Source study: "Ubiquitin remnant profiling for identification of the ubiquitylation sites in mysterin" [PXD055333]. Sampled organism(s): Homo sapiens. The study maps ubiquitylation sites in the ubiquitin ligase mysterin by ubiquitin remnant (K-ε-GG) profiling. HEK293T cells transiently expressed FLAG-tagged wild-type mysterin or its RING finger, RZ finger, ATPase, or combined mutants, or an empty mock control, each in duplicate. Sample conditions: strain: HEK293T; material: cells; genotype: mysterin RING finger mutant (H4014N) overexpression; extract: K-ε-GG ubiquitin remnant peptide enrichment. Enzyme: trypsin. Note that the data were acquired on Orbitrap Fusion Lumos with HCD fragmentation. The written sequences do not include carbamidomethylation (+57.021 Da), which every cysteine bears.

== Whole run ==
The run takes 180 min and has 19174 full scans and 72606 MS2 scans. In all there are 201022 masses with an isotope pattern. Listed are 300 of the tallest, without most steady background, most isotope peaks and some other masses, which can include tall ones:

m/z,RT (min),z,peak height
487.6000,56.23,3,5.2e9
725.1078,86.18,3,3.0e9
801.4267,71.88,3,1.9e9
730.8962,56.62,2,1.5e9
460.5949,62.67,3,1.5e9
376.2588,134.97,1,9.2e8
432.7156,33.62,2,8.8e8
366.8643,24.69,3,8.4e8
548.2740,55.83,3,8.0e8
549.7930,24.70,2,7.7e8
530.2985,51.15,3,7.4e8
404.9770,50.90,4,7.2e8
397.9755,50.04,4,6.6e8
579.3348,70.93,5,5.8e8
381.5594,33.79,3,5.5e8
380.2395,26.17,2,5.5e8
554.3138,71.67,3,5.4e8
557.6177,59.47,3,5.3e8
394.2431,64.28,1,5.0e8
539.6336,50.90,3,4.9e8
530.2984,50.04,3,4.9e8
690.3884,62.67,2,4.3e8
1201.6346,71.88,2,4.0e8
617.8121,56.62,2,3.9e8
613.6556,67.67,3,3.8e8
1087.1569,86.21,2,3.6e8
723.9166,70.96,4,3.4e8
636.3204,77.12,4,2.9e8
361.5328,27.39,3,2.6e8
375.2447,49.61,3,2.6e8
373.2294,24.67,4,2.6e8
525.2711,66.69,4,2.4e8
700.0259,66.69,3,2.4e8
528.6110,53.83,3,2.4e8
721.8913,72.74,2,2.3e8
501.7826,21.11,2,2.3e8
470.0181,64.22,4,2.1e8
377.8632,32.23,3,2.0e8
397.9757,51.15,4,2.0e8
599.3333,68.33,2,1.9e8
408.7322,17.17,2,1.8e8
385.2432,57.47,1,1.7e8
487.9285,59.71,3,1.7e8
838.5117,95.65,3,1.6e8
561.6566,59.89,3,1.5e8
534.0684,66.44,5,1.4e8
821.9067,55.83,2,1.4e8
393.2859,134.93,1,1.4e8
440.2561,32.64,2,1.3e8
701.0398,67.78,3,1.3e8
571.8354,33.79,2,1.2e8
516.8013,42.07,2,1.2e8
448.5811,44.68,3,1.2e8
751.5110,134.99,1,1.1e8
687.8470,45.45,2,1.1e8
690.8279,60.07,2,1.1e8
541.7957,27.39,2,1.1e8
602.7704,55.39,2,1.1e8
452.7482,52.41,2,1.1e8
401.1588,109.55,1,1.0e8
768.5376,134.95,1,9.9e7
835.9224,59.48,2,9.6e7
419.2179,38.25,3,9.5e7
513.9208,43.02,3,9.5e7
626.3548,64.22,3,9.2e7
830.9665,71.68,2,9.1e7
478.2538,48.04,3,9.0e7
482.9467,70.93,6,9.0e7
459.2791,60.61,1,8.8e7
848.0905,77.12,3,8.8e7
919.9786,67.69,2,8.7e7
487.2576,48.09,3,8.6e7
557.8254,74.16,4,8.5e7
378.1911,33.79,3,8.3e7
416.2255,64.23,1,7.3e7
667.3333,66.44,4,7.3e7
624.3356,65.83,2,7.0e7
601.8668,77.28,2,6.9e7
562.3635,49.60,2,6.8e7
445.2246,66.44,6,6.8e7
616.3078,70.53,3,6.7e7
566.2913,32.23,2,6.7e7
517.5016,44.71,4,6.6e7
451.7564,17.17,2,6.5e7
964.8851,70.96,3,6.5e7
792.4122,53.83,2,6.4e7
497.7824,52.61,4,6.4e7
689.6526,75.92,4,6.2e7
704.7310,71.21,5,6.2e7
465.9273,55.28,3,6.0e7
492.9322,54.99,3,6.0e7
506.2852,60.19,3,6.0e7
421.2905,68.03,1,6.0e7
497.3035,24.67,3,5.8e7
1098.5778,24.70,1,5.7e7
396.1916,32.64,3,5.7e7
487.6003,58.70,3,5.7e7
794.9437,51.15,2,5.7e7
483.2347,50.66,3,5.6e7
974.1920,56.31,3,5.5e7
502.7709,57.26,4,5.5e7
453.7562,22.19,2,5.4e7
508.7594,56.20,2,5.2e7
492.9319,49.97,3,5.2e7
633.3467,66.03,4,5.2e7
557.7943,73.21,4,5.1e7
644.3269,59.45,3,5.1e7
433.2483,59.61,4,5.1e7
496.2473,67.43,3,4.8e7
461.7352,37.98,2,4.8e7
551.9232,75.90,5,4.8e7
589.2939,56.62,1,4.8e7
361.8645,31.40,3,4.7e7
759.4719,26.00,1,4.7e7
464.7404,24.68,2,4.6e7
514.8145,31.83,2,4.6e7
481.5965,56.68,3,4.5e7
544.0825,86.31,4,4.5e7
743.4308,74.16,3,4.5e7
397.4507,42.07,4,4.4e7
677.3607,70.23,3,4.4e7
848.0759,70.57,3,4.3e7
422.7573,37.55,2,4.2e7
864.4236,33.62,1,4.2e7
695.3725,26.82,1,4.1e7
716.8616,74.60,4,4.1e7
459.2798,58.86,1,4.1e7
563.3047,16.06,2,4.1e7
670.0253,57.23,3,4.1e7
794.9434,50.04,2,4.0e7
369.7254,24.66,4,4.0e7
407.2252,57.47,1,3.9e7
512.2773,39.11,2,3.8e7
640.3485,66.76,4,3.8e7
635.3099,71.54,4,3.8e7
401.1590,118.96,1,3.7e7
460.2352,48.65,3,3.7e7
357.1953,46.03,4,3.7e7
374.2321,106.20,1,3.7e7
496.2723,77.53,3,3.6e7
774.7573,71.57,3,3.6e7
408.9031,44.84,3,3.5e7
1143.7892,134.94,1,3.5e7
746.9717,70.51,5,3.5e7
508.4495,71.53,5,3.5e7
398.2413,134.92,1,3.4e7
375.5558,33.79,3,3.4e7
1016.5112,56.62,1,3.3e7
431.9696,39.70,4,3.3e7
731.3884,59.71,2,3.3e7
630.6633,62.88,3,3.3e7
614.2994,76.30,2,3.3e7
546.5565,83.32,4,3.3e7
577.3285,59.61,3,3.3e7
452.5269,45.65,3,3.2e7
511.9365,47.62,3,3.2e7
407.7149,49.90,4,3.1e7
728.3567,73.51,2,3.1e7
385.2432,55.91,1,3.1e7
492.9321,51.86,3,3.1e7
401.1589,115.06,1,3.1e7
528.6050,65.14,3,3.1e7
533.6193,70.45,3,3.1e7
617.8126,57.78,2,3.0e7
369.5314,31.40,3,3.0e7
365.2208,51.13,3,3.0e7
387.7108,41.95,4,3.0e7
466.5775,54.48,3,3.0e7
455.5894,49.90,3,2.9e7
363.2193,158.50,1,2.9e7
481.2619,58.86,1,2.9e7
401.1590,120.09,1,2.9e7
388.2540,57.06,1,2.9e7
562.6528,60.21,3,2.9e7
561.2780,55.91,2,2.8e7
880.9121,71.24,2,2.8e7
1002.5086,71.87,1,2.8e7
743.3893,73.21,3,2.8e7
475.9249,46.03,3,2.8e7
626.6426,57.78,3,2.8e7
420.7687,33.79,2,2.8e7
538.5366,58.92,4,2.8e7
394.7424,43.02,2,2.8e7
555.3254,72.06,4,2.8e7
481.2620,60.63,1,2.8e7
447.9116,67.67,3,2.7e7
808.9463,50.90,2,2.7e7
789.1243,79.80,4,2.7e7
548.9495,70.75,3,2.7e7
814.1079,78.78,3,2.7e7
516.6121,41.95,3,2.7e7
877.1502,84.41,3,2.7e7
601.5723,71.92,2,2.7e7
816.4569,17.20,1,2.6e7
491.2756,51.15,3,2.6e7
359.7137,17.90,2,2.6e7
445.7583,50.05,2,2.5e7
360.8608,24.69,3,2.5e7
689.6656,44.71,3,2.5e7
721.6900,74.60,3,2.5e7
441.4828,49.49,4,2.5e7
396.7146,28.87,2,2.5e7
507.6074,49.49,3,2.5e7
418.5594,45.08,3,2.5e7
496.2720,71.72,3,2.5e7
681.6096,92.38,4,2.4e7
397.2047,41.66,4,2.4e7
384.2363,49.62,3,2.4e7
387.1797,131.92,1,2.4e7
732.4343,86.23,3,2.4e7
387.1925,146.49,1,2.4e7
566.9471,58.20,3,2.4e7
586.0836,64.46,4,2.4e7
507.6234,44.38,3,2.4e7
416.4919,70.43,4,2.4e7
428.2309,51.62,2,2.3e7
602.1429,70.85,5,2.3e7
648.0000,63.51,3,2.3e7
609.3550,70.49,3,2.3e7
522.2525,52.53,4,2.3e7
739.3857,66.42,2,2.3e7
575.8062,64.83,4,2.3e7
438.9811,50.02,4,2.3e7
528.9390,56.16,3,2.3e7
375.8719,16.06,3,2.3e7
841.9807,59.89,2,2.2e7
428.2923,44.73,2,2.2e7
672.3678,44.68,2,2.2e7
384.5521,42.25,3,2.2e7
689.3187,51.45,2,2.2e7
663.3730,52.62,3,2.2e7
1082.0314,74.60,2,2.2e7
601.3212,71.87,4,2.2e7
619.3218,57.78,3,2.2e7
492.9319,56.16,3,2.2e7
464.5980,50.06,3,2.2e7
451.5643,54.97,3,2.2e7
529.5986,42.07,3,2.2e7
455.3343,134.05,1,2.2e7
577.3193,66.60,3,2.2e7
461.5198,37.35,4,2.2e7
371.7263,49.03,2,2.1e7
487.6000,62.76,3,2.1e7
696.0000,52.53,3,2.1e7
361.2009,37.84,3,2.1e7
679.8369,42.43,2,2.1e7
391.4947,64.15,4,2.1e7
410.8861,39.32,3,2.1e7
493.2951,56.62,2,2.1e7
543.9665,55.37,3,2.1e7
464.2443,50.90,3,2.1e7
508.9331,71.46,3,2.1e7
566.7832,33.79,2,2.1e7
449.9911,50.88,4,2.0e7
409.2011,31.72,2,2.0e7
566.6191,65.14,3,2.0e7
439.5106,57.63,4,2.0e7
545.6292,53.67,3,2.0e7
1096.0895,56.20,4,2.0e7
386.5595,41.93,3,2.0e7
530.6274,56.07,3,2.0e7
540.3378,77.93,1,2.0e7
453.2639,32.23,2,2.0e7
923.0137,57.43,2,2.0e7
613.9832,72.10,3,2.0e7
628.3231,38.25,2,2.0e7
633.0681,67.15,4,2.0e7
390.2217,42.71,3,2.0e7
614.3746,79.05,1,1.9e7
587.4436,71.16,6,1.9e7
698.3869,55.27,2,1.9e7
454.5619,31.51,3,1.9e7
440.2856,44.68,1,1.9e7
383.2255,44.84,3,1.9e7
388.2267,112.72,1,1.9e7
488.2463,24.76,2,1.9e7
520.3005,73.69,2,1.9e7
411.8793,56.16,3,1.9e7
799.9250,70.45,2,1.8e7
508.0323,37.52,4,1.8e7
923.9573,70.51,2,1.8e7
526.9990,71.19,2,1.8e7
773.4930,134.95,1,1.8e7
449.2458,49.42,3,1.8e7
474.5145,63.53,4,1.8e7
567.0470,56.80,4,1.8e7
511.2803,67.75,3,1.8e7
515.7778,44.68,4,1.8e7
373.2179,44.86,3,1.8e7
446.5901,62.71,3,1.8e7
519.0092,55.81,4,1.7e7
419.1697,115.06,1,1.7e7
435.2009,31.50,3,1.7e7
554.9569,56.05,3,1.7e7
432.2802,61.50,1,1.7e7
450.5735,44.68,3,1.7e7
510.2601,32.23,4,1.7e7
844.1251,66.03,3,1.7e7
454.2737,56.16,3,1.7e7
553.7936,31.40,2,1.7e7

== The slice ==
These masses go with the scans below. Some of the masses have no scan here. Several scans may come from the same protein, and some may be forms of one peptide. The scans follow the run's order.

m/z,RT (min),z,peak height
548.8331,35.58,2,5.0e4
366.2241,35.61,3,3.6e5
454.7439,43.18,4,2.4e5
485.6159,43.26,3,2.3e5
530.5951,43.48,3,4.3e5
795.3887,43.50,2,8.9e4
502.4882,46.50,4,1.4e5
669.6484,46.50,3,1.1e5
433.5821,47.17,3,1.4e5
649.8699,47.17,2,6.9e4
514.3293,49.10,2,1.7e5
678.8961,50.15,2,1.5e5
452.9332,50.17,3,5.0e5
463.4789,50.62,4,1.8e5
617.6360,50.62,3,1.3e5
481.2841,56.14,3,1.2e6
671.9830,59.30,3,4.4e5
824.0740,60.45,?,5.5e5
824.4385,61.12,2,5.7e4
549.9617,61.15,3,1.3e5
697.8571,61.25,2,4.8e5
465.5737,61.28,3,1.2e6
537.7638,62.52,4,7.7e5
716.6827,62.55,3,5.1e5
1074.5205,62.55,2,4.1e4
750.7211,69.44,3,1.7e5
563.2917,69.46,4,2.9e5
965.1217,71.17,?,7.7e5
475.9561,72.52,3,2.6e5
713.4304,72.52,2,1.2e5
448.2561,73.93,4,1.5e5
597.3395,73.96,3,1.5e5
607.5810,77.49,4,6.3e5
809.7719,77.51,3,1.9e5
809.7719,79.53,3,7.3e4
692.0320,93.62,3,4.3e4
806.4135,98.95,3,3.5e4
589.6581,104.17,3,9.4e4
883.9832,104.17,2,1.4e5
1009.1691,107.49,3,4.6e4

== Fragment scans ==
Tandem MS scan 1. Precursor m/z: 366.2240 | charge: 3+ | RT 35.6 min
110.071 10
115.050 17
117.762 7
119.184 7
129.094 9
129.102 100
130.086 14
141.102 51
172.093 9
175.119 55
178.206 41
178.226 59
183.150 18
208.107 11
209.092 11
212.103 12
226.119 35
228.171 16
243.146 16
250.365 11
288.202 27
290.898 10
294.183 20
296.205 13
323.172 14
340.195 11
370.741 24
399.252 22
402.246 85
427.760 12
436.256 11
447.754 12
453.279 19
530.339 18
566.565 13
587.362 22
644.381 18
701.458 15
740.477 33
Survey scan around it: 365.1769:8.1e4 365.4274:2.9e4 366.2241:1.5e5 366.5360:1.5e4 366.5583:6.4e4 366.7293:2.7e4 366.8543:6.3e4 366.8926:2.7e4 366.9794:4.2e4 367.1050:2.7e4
Fragment annotation:
175.119  y1 +R
288.202  y2 +L
402.246  y3 +N
644.381  y4 +K[GG]
427.760  y6 2+ +PL
243.146  b2 +KN
340.195  b3 +P
453.279  b4 +L
226.119  b2-NH3
323.172  b3-NH3
436.256  b4-NH3
Candidate: KNPLK[GG]NLR
Match confidence: secure
Lower-ranked matches: none
Protein: Large ribosomal subunit protein uL4 (RPL4, P36578)

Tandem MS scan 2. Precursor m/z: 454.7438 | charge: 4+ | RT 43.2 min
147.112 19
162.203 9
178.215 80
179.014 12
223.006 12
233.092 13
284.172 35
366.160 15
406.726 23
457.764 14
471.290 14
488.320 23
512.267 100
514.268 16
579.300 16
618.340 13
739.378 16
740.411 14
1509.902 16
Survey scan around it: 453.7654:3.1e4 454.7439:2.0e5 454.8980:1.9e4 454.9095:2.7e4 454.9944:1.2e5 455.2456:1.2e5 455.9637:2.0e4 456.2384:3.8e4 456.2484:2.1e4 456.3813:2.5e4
Fragment annotation:
147.112  y1 +K
284.172  y2 +H
512.267  y4 +PM
739.378  y6 +NL
471.290  b5
457.764  b8 2+ +K[GG]SN
366.160  PMH internal
Candidate: KAASLK[GG]SNYNLPMHK
Match confidence: favoured
Lower-ranked matches: K[GG]AASLKSNYNLPMHK - outside chance
Same sequence; the site is what is uncertain.
Protein: Large ribosomal subunit protein uL4 (RPL4, P36578)

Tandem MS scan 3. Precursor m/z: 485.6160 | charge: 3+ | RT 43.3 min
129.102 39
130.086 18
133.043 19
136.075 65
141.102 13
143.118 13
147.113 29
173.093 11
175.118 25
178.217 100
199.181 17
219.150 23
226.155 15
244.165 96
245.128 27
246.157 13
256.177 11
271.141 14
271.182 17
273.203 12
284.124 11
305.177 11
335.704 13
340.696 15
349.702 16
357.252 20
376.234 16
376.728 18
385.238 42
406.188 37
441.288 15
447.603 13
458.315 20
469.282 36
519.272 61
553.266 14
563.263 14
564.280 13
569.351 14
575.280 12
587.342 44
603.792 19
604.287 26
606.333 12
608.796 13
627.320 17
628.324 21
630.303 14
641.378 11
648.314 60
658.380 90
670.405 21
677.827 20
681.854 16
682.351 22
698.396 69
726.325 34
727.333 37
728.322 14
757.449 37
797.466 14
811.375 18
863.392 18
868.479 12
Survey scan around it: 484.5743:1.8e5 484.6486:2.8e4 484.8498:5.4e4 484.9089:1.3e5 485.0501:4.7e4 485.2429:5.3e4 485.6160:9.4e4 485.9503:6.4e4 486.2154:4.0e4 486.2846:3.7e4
Fragment annotation:
147.113  y1 +K
244.165  y2 +P
357.252  y3 +L
587.342  y5 +TE
658.380  y6 +A
757.449  y7 +V
256.177  b2 +RV
569.351  b4 +K[GG]A
698.396  b5 +E
349.702  b5 2+
797.466  b6 +V
606.333  b10 2+
129.102  y1-H2O
130.086  y1-NH3
226.155  y2-H2O
868.479  y8-H2O
340.696  b5-H2O 2+
670.405  a5
Candidate: RVK[GG]AEVATELPK
Match confidence: secure
Lower-ranked matches: none
Protein: Chromodomain-helicase-DNA-binding protein 1-like (CHD1L, Q86WJ1)

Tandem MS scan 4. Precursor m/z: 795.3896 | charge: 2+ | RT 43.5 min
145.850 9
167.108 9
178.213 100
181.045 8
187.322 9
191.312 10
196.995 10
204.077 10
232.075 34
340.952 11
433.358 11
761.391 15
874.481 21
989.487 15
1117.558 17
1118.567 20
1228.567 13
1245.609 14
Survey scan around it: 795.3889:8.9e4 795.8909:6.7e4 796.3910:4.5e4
Fragment annotation:
761.391  y5
874.481  y6 +L
989.487  y7 +D
1117.558  y8 +Q
1245.609  y9 +Q
232.075  b2 +AC
204.077  a2
1118.567  y8 iso1
Candidate: ACLQQDLK[GG]QESR
Match confidence: secure
Lower-ranked matches: none
Protein: Chromodomain-helicase-DNA-binding protein 1-like (CHD1L, Q86WJ1)

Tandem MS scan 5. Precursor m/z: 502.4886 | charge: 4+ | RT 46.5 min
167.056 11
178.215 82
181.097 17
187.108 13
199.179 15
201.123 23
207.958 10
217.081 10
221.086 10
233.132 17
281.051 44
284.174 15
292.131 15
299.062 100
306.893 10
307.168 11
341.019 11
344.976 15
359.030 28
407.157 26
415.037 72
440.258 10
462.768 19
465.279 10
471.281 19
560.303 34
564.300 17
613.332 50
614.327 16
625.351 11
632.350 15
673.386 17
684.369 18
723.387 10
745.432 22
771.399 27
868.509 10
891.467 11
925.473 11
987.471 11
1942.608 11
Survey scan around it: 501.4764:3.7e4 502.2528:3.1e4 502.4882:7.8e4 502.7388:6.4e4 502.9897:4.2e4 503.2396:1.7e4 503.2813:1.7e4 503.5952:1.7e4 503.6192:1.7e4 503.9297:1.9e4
Fragment annotation:
284.174  y2 +HK
613.332  y5 +SEL
307.168  y5 2+
684.369  y6 +A
771.399  y7 +S
987.471  y9 +SE
292.131  b2 +YQ
407.157  b3 +D
Candidate: YQDIEK[GG]ESESASELHK
Match confidence: probable
Lower-ranked matches: none
Protein: Chromodomain-helicase-DNA-binding protein 1-like (CHD1L, Q86WJ1)

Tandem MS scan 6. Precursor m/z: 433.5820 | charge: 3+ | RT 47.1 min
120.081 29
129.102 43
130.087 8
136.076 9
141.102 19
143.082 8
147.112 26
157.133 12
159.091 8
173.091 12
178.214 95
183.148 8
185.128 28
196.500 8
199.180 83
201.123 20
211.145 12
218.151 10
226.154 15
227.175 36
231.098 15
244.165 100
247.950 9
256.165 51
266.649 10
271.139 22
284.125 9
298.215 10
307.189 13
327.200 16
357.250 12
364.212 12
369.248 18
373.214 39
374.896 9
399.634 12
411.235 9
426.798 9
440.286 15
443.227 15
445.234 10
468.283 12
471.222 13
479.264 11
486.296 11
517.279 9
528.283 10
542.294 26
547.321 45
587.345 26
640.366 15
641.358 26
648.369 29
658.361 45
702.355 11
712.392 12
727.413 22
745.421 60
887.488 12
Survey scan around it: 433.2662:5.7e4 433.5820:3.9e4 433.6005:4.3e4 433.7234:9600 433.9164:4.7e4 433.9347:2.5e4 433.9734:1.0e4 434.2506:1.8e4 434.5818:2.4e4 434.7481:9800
Relative to scan 3, this peptide measures about 156.10 Da lighter. Recurring here: that scan's y1, y2, y3 and y5. Moved by the same mass, divided by the ion's charge: that scan's b5 to 542.294 (b4 here), b6 to 641.358 (b5 here), b10 2+ to 528.283 (b9 2+ here).
Fragment annotation:
147.112  y1 +K
244.165  y2 +P
357.250  y3 +L
486.296  y4 +E
587.345  y5 +T
479.264  y9 2+
542.294  b4
641.358  b5 +V
712.392  b6 +A
528.283  b9 2+ +TEL
129.102  y1-H2O
130.087  y1-NH3
226.154  y2-H2O
468.283  y4-H2O
640.366  y6-H2O
443.227  K[GG]AE internal
Candidate: VK[GG]AEVATELPK
Match confidence: secure
Lower-ranked matches: none
Protein: Chromodomain-helicase-DNA-binding protein 1-like (CHD1L, Q86WJ1)

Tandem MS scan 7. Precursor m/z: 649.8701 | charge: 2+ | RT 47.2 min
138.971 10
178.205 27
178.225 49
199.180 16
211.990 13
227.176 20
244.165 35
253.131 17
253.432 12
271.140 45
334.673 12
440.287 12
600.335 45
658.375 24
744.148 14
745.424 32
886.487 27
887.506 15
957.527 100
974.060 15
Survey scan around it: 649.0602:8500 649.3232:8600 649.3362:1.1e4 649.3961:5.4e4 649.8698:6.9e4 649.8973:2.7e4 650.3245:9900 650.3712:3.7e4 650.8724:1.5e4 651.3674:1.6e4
Fragment annotation:
244.165  y2 +PK
658.375  y6
886.487  y8 +EV
957.527  y9 +A
600.335  y10 2+ +K[GG]
Candidate: VK[GG]AEVATELPK
Match confidence: secure
Lower-ranked matches: none
Protein: Chromodomain-helicase-DNA-binding protein 1-like (CHD1L, Q86WJ1)

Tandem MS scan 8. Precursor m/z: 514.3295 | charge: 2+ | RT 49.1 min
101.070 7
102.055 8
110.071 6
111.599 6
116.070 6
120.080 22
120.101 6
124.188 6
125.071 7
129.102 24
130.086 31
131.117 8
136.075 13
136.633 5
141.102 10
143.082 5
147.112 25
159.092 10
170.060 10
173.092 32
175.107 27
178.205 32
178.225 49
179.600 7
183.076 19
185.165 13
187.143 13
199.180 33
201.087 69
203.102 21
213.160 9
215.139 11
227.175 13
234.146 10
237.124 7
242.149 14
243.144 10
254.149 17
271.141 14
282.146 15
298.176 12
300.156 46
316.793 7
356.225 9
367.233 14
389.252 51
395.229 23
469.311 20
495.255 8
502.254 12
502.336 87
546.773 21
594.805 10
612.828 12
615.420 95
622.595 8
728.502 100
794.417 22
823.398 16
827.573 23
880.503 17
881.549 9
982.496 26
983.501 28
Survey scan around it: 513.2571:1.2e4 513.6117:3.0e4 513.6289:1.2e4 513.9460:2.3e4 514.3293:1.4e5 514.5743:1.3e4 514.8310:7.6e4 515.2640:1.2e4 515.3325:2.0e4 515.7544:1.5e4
Fragment annotation:
147.112  y1 +K
389.252  y2 +K[GG]
502.336  y3 +L
615.420  y4 +L
728.502  y5 +L
827.573  y6 +V
201.087  b2 +EA
300.156  b3 +V
881.549  b7
129.102  y1-H2O
130.086  y1-NH3
183.076  b2-H2O
282.146  b3-H2O
395.229  b4-H2O
102.055  a1
173.092  a2
185.165  VL-CO internal
199.180  LL-CO internal
213.160  VL internal
227.175  LL internal
469.311  LLK[GG] internal
Candidate: EAVLLLK[GG]K
Match confidence: secure
Lower-ranked matches: none
Protein: Large ribosomal subunit protein uL4 (RPL4, P36578)

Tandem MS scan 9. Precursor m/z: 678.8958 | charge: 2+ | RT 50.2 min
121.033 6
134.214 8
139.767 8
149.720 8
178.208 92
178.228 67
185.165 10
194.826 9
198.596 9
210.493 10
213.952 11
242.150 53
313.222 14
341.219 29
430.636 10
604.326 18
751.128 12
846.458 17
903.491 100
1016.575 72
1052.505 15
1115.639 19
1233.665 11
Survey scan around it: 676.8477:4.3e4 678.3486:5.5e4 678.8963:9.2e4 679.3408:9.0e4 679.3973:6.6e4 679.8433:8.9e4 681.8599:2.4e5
Fragment annotation:
604.326  y6
846.458  y7 +K[GG]
903.491  y8 +G
1016.575  y9 +I
1115.639  y10 +V
242.150  b3 +AGL
341.219  b4 +V
313.222  a4
Candidate: AGLVIGK[GG]GGETIK
Match confidence: probable
Lower-ranked matches: none
Protein: Far upstream element-binding protein 2 (KHSRP, Q92945) (or a close relative)

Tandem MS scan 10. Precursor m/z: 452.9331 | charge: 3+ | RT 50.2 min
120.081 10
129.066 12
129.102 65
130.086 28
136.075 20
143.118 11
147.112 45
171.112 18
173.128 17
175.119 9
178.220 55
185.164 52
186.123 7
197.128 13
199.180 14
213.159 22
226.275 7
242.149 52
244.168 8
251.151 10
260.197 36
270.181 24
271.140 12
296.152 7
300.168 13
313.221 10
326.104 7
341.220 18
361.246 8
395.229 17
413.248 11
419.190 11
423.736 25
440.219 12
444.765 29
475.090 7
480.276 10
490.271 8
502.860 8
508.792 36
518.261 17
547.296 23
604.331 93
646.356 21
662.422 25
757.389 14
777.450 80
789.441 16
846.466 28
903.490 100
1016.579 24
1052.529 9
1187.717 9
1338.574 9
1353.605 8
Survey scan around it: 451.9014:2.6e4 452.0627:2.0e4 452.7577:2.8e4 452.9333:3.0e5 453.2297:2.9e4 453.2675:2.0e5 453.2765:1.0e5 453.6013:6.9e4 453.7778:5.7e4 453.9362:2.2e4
Same neutral mass as scan 9, at another charge and at about the same time. The peaks in common include scan 9's b3, b4, y6, y7, y8 and y9.
Fragment annotation:
147.112  y1 +K
260.197  y2 +I
361.246  y3 +T
604.331  y6 +GGE
846.466  y7 +K[GG]
423.736  y7 2+
903.490  y8 +G
1016.579  y9 +I
508.792  y9 2+
129.066  b2 +AG
242.149  b3 +L
341.220  b4 +V
129.102  y1-H2O
130.086  y1-NH3
490.271  b10-NH3 2+
313.221  a4
143.118  GL-CO internal
171.112  GL internal
185.164  LV-CO internal
213.159  LV internal
270.181  GLV internal
300.168  GK[GG] internal
413.248  IGK[GG] internal
Candidate: AGLVIGK[GG]GGETIK
Match confidence: secure
Lower-ranked matches: none
Protein: Far upstream element-binding protein 2 (KHSRP, Q92945) (or a close relative)

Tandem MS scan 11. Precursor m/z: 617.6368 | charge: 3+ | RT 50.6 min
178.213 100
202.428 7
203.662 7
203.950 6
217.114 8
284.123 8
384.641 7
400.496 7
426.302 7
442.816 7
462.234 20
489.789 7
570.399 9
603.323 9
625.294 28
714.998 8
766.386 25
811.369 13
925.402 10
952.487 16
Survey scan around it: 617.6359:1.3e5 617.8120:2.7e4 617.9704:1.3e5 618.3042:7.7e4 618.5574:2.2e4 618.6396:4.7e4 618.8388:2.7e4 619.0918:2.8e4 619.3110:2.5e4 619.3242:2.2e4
Fragment annotation:
462.234  y4
625.294  y5 +Y
811.369  y6 +W
925.402  y7 +N
Candidate: IGHATK[GG]GFNWYGTER
Match confidence: probable
Lower-ranked matches: none
Protein: Chromodomain-helicase-DNA-binding protein 1-like (CHD1L, Q86WJ1)

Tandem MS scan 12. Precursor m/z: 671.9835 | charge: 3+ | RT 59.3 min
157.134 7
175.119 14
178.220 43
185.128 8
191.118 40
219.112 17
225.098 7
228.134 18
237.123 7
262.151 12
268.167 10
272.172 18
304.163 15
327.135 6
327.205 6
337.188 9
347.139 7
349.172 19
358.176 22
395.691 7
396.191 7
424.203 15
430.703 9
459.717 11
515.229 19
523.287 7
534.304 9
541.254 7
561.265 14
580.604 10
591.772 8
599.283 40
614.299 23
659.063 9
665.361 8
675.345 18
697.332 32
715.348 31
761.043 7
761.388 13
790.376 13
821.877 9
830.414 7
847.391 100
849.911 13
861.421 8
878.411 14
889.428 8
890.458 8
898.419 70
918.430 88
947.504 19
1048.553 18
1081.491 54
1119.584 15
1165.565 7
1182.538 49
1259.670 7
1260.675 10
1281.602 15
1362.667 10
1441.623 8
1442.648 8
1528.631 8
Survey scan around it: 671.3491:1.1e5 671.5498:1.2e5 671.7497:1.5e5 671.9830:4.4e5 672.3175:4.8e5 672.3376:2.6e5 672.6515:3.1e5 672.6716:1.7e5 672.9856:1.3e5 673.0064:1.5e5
Fragment annotation:
175.119  y1 +R
304.163  y2 +E
675.345  y4 +K[GG]E
790.376  y5 +D
395.691  y5 2+
847.391  y6 +G
424.203  y6 2+
918.430  y7 +A
459.717  y7 2+
1081.491  y8 +Y
541.254  y8 2+
1182.538  y9 +T
591.772  y9 2+
1281.602  y10 +V
1441.623  y11 +C
898.419  y15 2+
599.283  y15 3+
219.112  b2 +FA
889.428  y15-H2O 2+
191.118  a2
268.167  PGL internal
347.139  SCV internal
515.229  PGLSC internal
614.299  PGLSCV internal
Candidate: FAPGLSCVTYAGDK[GG]EER
Match confidence: secure
Lower-ranked matches: none
Protein: Chromodomain-helicase-DNA-binding protein 1-like (CHD1L, Q86WJ1)

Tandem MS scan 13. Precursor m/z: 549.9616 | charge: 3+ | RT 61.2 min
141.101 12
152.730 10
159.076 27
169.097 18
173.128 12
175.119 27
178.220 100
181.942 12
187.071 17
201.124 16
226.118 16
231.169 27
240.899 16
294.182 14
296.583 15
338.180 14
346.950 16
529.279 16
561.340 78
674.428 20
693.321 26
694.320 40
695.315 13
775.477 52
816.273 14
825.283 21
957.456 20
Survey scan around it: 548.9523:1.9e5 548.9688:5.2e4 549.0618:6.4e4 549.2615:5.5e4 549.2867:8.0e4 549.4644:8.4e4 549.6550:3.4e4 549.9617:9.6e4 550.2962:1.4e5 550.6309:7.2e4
Fragment annotation:
294.182  y2 +FK
561.340  y5 +PAV
674.428  y6 +L
775.477  y7 +T
187.071  b2 +GE
159.076  a2
Candidate: GESSGK[GG]NVTLPAVFK
Match confidence: probable
Lower-ranked matches: none
Protein: Large ribosomal subunit protein uL4 (RPL4, P36578)

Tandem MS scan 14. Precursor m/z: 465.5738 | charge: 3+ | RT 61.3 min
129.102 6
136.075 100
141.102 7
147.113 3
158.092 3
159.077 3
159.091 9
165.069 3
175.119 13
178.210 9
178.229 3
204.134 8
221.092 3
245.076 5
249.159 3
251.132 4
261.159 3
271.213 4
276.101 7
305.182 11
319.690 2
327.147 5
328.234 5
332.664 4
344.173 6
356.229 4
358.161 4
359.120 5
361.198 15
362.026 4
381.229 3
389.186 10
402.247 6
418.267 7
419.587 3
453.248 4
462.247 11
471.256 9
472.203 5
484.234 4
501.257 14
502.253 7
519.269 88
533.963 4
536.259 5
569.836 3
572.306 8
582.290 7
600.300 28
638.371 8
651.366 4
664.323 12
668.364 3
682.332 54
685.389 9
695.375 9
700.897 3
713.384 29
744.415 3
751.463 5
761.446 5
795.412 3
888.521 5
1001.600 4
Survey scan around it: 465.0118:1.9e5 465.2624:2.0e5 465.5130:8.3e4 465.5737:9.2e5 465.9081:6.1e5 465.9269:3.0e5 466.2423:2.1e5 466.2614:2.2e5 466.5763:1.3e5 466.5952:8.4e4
Fragment annotation:
175.119  y1 +R
361.198  y2 +W
462.247  y3 +T
519.269  y4 +G
682.332  y5 +Y
795.412  y6 +L
356.229  b2 +K[GG]L
471.256  b3 +D
600.300  b4 +E
713.384  b5 +L
158.092  y1-NH3
344.173  y2-NH3
501.257  y4-H2O
251.132  y4-H2O 2+
664.323  y5-H2O
332.664  y5-H2O 2+
453.248  b3-H2O
582.290  b4-H2O
695.375  b5-H2O
328.234  a2
572.306  a4
685.389  a5
159.077  GT internal
221.092  YG internal
245.076  DE internal
358.161  LDE internal
136.075  imm Y
159.091  imm W
Candidate: K[GG]LDELYGTWR
Match confidence: secure
Lower-ranked matches: none
Protein: Large ribosomal subunit protein uL4 (RPL4, P36578)
Likely interfering peptide: LGAQSVYHLHIHVLGGR/4 at m/z 465.01, with y4 402.247, y6 638.371, y7 751.463, y8 888.521, y9 1001.600

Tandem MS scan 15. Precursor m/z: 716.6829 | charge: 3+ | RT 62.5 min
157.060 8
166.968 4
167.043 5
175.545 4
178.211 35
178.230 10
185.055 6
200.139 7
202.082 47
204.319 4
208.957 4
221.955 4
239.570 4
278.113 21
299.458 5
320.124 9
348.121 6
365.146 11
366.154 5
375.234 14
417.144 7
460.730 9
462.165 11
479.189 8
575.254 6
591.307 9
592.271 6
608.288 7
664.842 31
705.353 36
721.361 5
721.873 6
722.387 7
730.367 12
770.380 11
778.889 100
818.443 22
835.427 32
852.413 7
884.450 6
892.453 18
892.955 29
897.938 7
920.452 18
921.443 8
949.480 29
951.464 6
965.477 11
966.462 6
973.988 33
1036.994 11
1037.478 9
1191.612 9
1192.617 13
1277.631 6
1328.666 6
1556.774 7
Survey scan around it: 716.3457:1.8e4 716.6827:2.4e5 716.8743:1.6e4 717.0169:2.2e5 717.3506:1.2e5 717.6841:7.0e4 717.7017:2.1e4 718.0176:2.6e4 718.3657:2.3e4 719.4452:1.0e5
Fragment annotation:
375.234  y3 +LSR
591.307  y5 +TD
705.353  y6 +N
818.443  y7 +I
949.480  y8 +M
1191.612  y9 +K[GG]
1328.666  y10 +H
664.842  y10 2+
730.367  y11 2+ +M
1556.774  y12 +P
778.889  y12 2+
835.427  y13 2+ +L
892.453  y14 2+ +N
973.988  y15 2+ +Y
202.082  b2 +SN
365.146  b3 +Y
479.189  b4 +N
592.271  b5 +L
721.361  y11-H2O 2+
770.380  y12-NH3 2+
965.477  y15-NH3 2+
185.055  b2-NH3
348.121  b3-NH3
462.165  b4-NH3
575.254  b5-NH3
278.113  NY internal
892.955  y14 2+ iso1
1192.617  y9 iso1
Candidate: SNYNLPMHK[GG]MINTDLSR
Match confidence: secure
Lower-ranked matches: none
Protein: Large ribosomal subunit protein uL4 (RPL4, P36578)

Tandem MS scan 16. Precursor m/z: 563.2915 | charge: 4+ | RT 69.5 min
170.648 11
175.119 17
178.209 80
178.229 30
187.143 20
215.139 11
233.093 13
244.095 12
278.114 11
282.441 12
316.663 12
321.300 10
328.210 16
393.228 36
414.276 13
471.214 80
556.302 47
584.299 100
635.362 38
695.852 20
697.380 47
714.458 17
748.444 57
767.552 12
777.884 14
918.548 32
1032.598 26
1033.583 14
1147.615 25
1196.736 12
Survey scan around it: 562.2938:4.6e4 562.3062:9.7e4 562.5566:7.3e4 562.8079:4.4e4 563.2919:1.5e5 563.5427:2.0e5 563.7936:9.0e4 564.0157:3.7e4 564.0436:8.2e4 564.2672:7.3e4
Fragment annotation:
175.119  y1 +R
393.228  y3 +AF
635.362  y4 +K[GG]
748.444  y5 +I
918.548  y7 +GI
1032.598  y8 +N
1147.615  y9 +D
695.852  y11 2+ +NE
471.214  b4
584.299  b5 +I
697.380  b6 +I
556.302  a5
278.114  YN internal
Candidate: RGPCIIYNEDNGIIK[GG]AFR
Match confidence: secure
Lower-ranked matches: none
Protein: Large ribosomal subunit protein uL4 (RPL4, P36578)

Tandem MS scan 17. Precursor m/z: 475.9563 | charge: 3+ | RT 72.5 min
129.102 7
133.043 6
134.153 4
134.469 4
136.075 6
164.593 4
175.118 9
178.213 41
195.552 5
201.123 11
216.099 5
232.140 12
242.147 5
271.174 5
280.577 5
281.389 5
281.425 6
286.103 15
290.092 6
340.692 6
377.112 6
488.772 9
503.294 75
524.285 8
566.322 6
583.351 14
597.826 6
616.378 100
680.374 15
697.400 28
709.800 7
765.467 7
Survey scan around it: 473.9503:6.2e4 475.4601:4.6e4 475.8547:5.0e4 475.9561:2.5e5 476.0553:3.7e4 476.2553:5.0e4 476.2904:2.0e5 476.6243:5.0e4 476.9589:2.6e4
Fragment annotation:
175.118  y1 +R
503.294  y4 +SQL
616.378  y5 +L
583.351  b4
697.400  b5 +N
271.174  y2-NH3
680.374  b5-NH3
340.692  b5-NH3 2+
201.123  LS internal
216.099  SQ internal
Candidate: VK[GG]LQNILSQLR
Match confidence: secure
Lower-ranked matches: none
Protein: Chromodomain-helicase-DNA-binding protein 1-like (CHD1L, Q86WJ1)

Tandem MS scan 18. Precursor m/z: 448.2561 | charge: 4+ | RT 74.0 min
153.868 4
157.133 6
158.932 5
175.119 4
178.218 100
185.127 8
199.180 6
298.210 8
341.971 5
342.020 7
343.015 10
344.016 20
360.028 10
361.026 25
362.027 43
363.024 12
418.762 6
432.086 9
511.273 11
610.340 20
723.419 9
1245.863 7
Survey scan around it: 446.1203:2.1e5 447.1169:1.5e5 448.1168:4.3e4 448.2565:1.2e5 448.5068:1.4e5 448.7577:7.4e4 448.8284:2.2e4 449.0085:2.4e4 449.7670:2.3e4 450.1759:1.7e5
Fragment annotation:
175.119  y1 +R
511.273  y4 +AQH
610.340  y5 +V
723.419  y6 +I
418.762  y7 2+ +L
Candidate: NK[GG]GQDLLALIVAQHR
Match confidence: probable
Lower-ranked matches: none
Protein: Chromodomain-helicase-DNA-binding protein 1-like (CHD1L, Q86WJ1)

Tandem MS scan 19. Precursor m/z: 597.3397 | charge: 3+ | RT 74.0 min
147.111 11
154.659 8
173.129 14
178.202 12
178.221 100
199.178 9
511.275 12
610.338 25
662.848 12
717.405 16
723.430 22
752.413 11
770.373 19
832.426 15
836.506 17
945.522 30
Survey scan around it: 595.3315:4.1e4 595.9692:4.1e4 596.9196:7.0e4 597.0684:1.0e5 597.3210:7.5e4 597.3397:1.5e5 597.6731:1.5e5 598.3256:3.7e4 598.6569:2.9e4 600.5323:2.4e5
The same neutral mass as scan 18, at another charge and at about the same time. Recurring here: that scan's y4, y5 and y6.
Fragment annotation:
511.275  y4
610.338  y5 +V
723.430  y6 +I
836.506  y7 +L
717.405  y13 2+
770.373  b6
Candidate: NK[GG]GQDLLALIVAQHR
Match confidence: probable
Lower-ranked matches: none
Protein: Chromodomain-helicase-DNA-binding protein 1-like (CHD1L, Q86WJ1)

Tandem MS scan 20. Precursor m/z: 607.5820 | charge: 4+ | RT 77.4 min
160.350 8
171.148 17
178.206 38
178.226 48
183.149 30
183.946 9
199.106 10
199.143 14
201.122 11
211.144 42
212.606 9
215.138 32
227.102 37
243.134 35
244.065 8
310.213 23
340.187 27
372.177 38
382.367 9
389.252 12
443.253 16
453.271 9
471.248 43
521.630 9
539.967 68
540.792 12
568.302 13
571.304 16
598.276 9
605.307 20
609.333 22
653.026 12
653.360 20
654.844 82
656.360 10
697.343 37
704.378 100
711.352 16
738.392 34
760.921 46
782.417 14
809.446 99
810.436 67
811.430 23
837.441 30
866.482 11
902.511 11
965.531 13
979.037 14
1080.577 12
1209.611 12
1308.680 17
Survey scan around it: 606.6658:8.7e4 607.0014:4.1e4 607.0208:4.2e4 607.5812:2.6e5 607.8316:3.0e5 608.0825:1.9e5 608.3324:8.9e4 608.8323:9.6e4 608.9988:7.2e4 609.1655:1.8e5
Fragment annotation:
389.252  y2 +K[GG]K
609.333  y4 +GY
837.441  y6 +VE
965.531  y7 +K
1080.577  y8 +D
540.792  y8 2+
1209.611  y9 +E
605.307  y9 2+
1308.680  y10 +V
654.844  y10 2+
704.378  y11 2+ +V
760.921  y12 2+ +L
809.446  y13 2+ +P
539.967  y13 3+
979.037  y16 2+ +PEL
653.026  y16 3+
243.134  b2 +IE
372.177  b3 +E
471.248  b4 +V
568.302  b5 +P
697.343  b6 +E
810.436  b7 +L
215.138  a2
443.253  a4
171.148  VV-CO internal
183.149  LP-CO internal
199.106  PE-CO internal
199.143  VV internal
211.144  LP internal
227.102  PE internal
310.213  PLV internal
340.187  PEL internal
453.271  ELPL internal
653.360  y16 3+ iso1
Candidate: IEEVPELPLVVEDKVEGYK[GG]K
Match confidence: probable
Lower-ranked matches: none
Protein: Large ribosomal subunit protein uL4 (RPL4, P36578)

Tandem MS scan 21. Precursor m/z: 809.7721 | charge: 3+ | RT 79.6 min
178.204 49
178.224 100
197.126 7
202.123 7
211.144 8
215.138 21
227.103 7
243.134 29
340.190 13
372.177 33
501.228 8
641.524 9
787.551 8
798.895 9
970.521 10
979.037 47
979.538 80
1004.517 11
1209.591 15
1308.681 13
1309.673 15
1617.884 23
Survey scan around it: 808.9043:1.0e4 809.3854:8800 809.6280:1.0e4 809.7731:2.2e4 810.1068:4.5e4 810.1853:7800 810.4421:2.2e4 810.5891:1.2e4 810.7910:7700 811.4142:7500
The same neutral mass as scan 20, in a different charge state, but 2 min later. Shared peaks include scan 20's b2, b3, y10 and y16 2+.
Fragment annotation:
1308.681  y10
1617.884  y13 +PLV
979.037  y16 2+ +PEL
243.134  b2 +IE
372.177  b3 +E
970.521  y16-NH3 2+
215.138  a2
979.538  y16 2+ iso1
1309.673  y10 iso1
Candidate: IEEVPELPLVVEDKVEGYK[GG]K
Match confidence: uncertain
Lower-ranked matches: IEEVPELPLVVEDK[GG]VEGYKK - outside chance
Same sequence; the site is what is uncertain.
Protein: Large ribosomal subunit protein uL4 (RPL4, P36578)

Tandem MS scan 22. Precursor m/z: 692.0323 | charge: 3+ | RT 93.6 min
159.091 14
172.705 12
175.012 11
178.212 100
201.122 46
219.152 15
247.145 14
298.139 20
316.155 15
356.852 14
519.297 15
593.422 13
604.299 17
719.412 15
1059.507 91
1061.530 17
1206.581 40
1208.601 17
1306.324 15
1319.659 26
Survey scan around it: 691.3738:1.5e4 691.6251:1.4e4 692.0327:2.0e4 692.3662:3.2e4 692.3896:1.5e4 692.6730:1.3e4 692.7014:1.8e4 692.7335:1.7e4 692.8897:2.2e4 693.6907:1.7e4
Fragment annotation:
1059.507  y8
1206.581  y9 +F
1319.659  y10 +L
316.155  b3 +DLS
298.139  b3-H2O
201.122  a2
Candidate: DLSLGGVLLFPVDDK[GG]ESR
Match confidence: uncertain
Lower-ranked matches: none
Protein: Chromodomain-helicase-DNA-binding protein 1-like (CHD1L, Q86WJ1), if the peptide is right

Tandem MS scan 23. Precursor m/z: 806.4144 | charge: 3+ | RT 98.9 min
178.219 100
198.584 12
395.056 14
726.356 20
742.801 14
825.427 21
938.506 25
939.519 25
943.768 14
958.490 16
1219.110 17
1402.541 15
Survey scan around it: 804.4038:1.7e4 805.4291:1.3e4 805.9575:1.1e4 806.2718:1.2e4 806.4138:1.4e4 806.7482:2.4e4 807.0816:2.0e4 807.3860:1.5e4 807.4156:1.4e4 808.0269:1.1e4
Fragment annotation:
726.356  y6
825.427  y7 +V
938.506  y8 +L
Candidate: DASFLK[GG]SFPWSVLVVDEAHR
Match confidence: uncertain
Lower-ranked matches: none
Protein: Chromodomain-helicase-DNA-binding protein 1-like (CHD1L, Q86WJ1), if the peptide is right

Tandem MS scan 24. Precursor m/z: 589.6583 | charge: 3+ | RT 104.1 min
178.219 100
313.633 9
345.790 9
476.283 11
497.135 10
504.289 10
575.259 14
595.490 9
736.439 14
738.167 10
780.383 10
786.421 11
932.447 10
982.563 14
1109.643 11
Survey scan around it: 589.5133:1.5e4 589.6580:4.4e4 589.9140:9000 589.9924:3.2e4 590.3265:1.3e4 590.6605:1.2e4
Fragment annotation:
476.283  y4
736.439  y6 +FL
982.563  y8 +FV
575.259  b5
932.447  b8 +PIF
Candidate: NFGQQPIFVFLLSTR
Match confidence: probable
Lower-ranked matches: none
Protein: Chromodomain-helicase-DNA-binding protein 1-like (CHD1L, Q86WJ1)

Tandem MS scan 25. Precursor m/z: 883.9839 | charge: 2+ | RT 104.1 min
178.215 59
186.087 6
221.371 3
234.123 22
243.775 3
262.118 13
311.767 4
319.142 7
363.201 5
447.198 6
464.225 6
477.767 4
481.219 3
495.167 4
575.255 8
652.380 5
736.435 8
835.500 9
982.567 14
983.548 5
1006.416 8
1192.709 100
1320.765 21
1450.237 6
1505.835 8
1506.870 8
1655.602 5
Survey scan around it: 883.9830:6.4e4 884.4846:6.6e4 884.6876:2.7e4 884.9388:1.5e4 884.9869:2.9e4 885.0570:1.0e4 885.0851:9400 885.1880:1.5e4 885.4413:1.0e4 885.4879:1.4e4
Same neutral mass as scan 24, in a different charge state and at about the same time. Shared peaks include scan 24's b5, y6 and y8.
Fragment annotation:
363.201  y3 +STR
736.435  y6 +FLL
835.500  y7 +V
982.567  y8 +F
1192.709  y10 +PI
1320.765  y11 +Q
1505.835  y13 +GQ
262.118  b2 +NF
319.142  b3 +G
447.198  b4 +Q
575.255  b5 +Q
652.380  y11-NH3 2+
234.123  a2
186.087  GQ internal
Candidate: NFGQQPIFVFLLSTR
Match confidence: secure
Lower-ranked matches: none
Protein: Chromodomain-helicase-DNA-binding protein 1-like (CHD1L, Q86WJ1)

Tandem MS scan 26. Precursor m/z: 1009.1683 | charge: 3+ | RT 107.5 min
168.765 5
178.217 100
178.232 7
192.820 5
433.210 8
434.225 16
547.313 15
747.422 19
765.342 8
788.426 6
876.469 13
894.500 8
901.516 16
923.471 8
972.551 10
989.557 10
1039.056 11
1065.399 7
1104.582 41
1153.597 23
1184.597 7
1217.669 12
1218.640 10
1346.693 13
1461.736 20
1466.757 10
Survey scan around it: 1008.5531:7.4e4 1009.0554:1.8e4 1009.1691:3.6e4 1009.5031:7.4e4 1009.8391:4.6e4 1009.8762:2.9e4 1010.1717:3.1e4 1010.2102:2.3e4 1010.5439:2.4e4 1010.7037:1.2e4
Fragment annotation:
434.225  y4
547.313  y5 +L
747.422  y7 +SI
876.469  y8 +E
989.557  y9 +L
1104.582  y10 +D
1217.669  y11 +I
1346.693  y12 +E
1461.736  y13 +D
433.210  b4
788.426  b6 +K[GG]L
901.516  b7 +L
972.551  b8 +A
Candidate: FGLDK[GG]LLASEGSTMDEIDLESILGETK
Match confidence: secure
Lower-ranked matches: none
Protein: Chromodomain-helicase-DNA-binding protein 1-like (CHD1L, Q86WJ1)

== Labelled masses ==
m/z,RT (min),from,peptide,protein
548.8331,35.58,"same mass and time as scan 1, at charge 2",KNPLK[GG]NLR,RPL4
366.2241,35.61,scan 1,KNPLK[GG]NLR,RPL4
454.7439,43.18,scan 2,KAASLK[GG]SNYNLPMHK (site uncertain),RPL4
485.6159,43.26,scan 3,RVK[GG]AEVATELPK,CHD1L
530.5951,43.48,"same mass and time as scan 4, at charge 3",ACLQQDLK[GG]QESR,CHD1L
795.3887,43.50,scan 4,ACLQQDLK[GG]QESR,CHD1L
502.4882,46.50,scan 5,YQDIEK[GG]ESESASELHK,CHD1L
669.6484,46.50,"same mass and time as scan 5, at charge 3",YQDIEK[GG]ESESASELHK,CHD1L
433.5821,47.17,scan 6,VK[GG]AEVATELPK,CHD1L
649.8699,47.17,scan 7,VK[GG]AEVATELPK,CHD1L
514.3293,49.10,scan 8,EAVLLLK[GG]K,RPL4
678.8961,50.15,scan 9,AGLVIGK[GG]GGETIK,KHSRP (or a close relative)
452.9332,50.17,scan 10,AGLVIGK[GG]GGETIK,KHSRP (or a close relative)
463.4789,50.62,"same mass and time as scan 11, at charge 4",IGHATK[GG]GFNWYGTER,CHD1L
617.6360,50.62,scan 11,IGHATK[GG]GFNWYGTER,CHD1L
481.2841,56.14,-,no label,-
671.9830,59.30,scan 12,FAPGLSCVTYAGDK[GG]EER,CHD1L
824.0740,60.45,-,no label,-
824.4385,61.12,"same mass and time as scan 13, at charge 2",GESSGK[GG]NVTLPAVFK,RPL4
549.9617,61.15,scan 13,GESSGK[GG]NVTLPAVFK,RPL4
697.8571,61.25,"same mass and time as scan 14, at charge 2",K[GG]LDELYGTWR,RPL4
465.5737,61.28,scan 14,K[GG]LDELYGTWR,RPL4
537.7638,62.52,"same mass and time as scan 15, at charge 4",SNYNLPMHK[GG]MINTDLSR,RPL4
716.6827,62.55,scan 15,SNYNLPMHK[GG]MINTDLSR,RPL4
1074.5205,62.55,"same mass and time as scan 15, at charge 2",SNYNLPMHK[GG]MINTDLSR,RPL4
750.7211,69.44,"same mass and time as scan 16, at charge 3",RGPCIIYNEDNGIIK[GG]AFR,RPL4
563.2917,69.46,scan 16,RGPCIIYNEDNGIIK[GG]AFR,RPL4
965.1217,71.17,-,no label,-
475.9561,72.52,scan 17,VK[GG]LQNILSQLR,CHD1L
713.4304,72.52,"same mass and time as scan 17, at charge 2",VK[GG]LQNILSQLR,CHD1L
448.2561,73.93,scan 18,NK[GG]GQDLLALIVAQHR,CHD1L
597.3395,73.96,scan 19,NK[GG]GQDLLALIVAQHR,CHD1L
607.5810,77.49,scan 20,IEEVPELPLVVEDKVEGYK[GG]K,RPL4
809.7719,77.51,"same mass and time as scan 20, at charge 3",IEEVPELPLVVEDKVEGYK[GG]K,RPL4
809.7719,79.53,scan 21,IEEVPELPLVVEDKVEGYK[GG]K (site uncertain),RPL4
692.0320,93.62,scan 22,DLSLGGVLLFPVDDK[GG]ESR (uncertain),"CHD1L, if the peptide is right"
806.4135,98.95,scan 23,DASFLK[GG]SFPWSVLVVDEAHR (uncertain),"CHD1L, if the peptide is right"
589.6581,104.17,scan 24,NFGQQPIFVFLLSTR,CHD1L
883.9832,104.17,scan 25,NFGQQPIFVFLLSTR,CHD1L
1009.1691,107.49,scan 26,FGLDK[GG]LLASEGSTMDEIDLESILGETK,CHD1L

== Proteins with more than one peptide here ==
- Scans 1, 2, 8, 13, 14, 15, 16, 20 and 21: 8 peptides of Large ribosomal subunit protein uL4 (RPL4, P36578). These scans cover residues 15-29, 144-163, 166-173, 205-222, 259-291 and 316-323 of its 427 residues.
- Scans 3, 4, 5, 6, 7, 11, 12, 17, 18, 19, 24, 25 and 26: 10 peptides of Chromodomain-helicase-DNA-binding protein 1-like (CHD1L, Q86WJ1). These scans cover residues 117-145, 237-252, 261-272, 309-319, 408-422, 520-546, 792-806 and 843-857 of its 897 residues. Scans 22 and 23 may belong here too.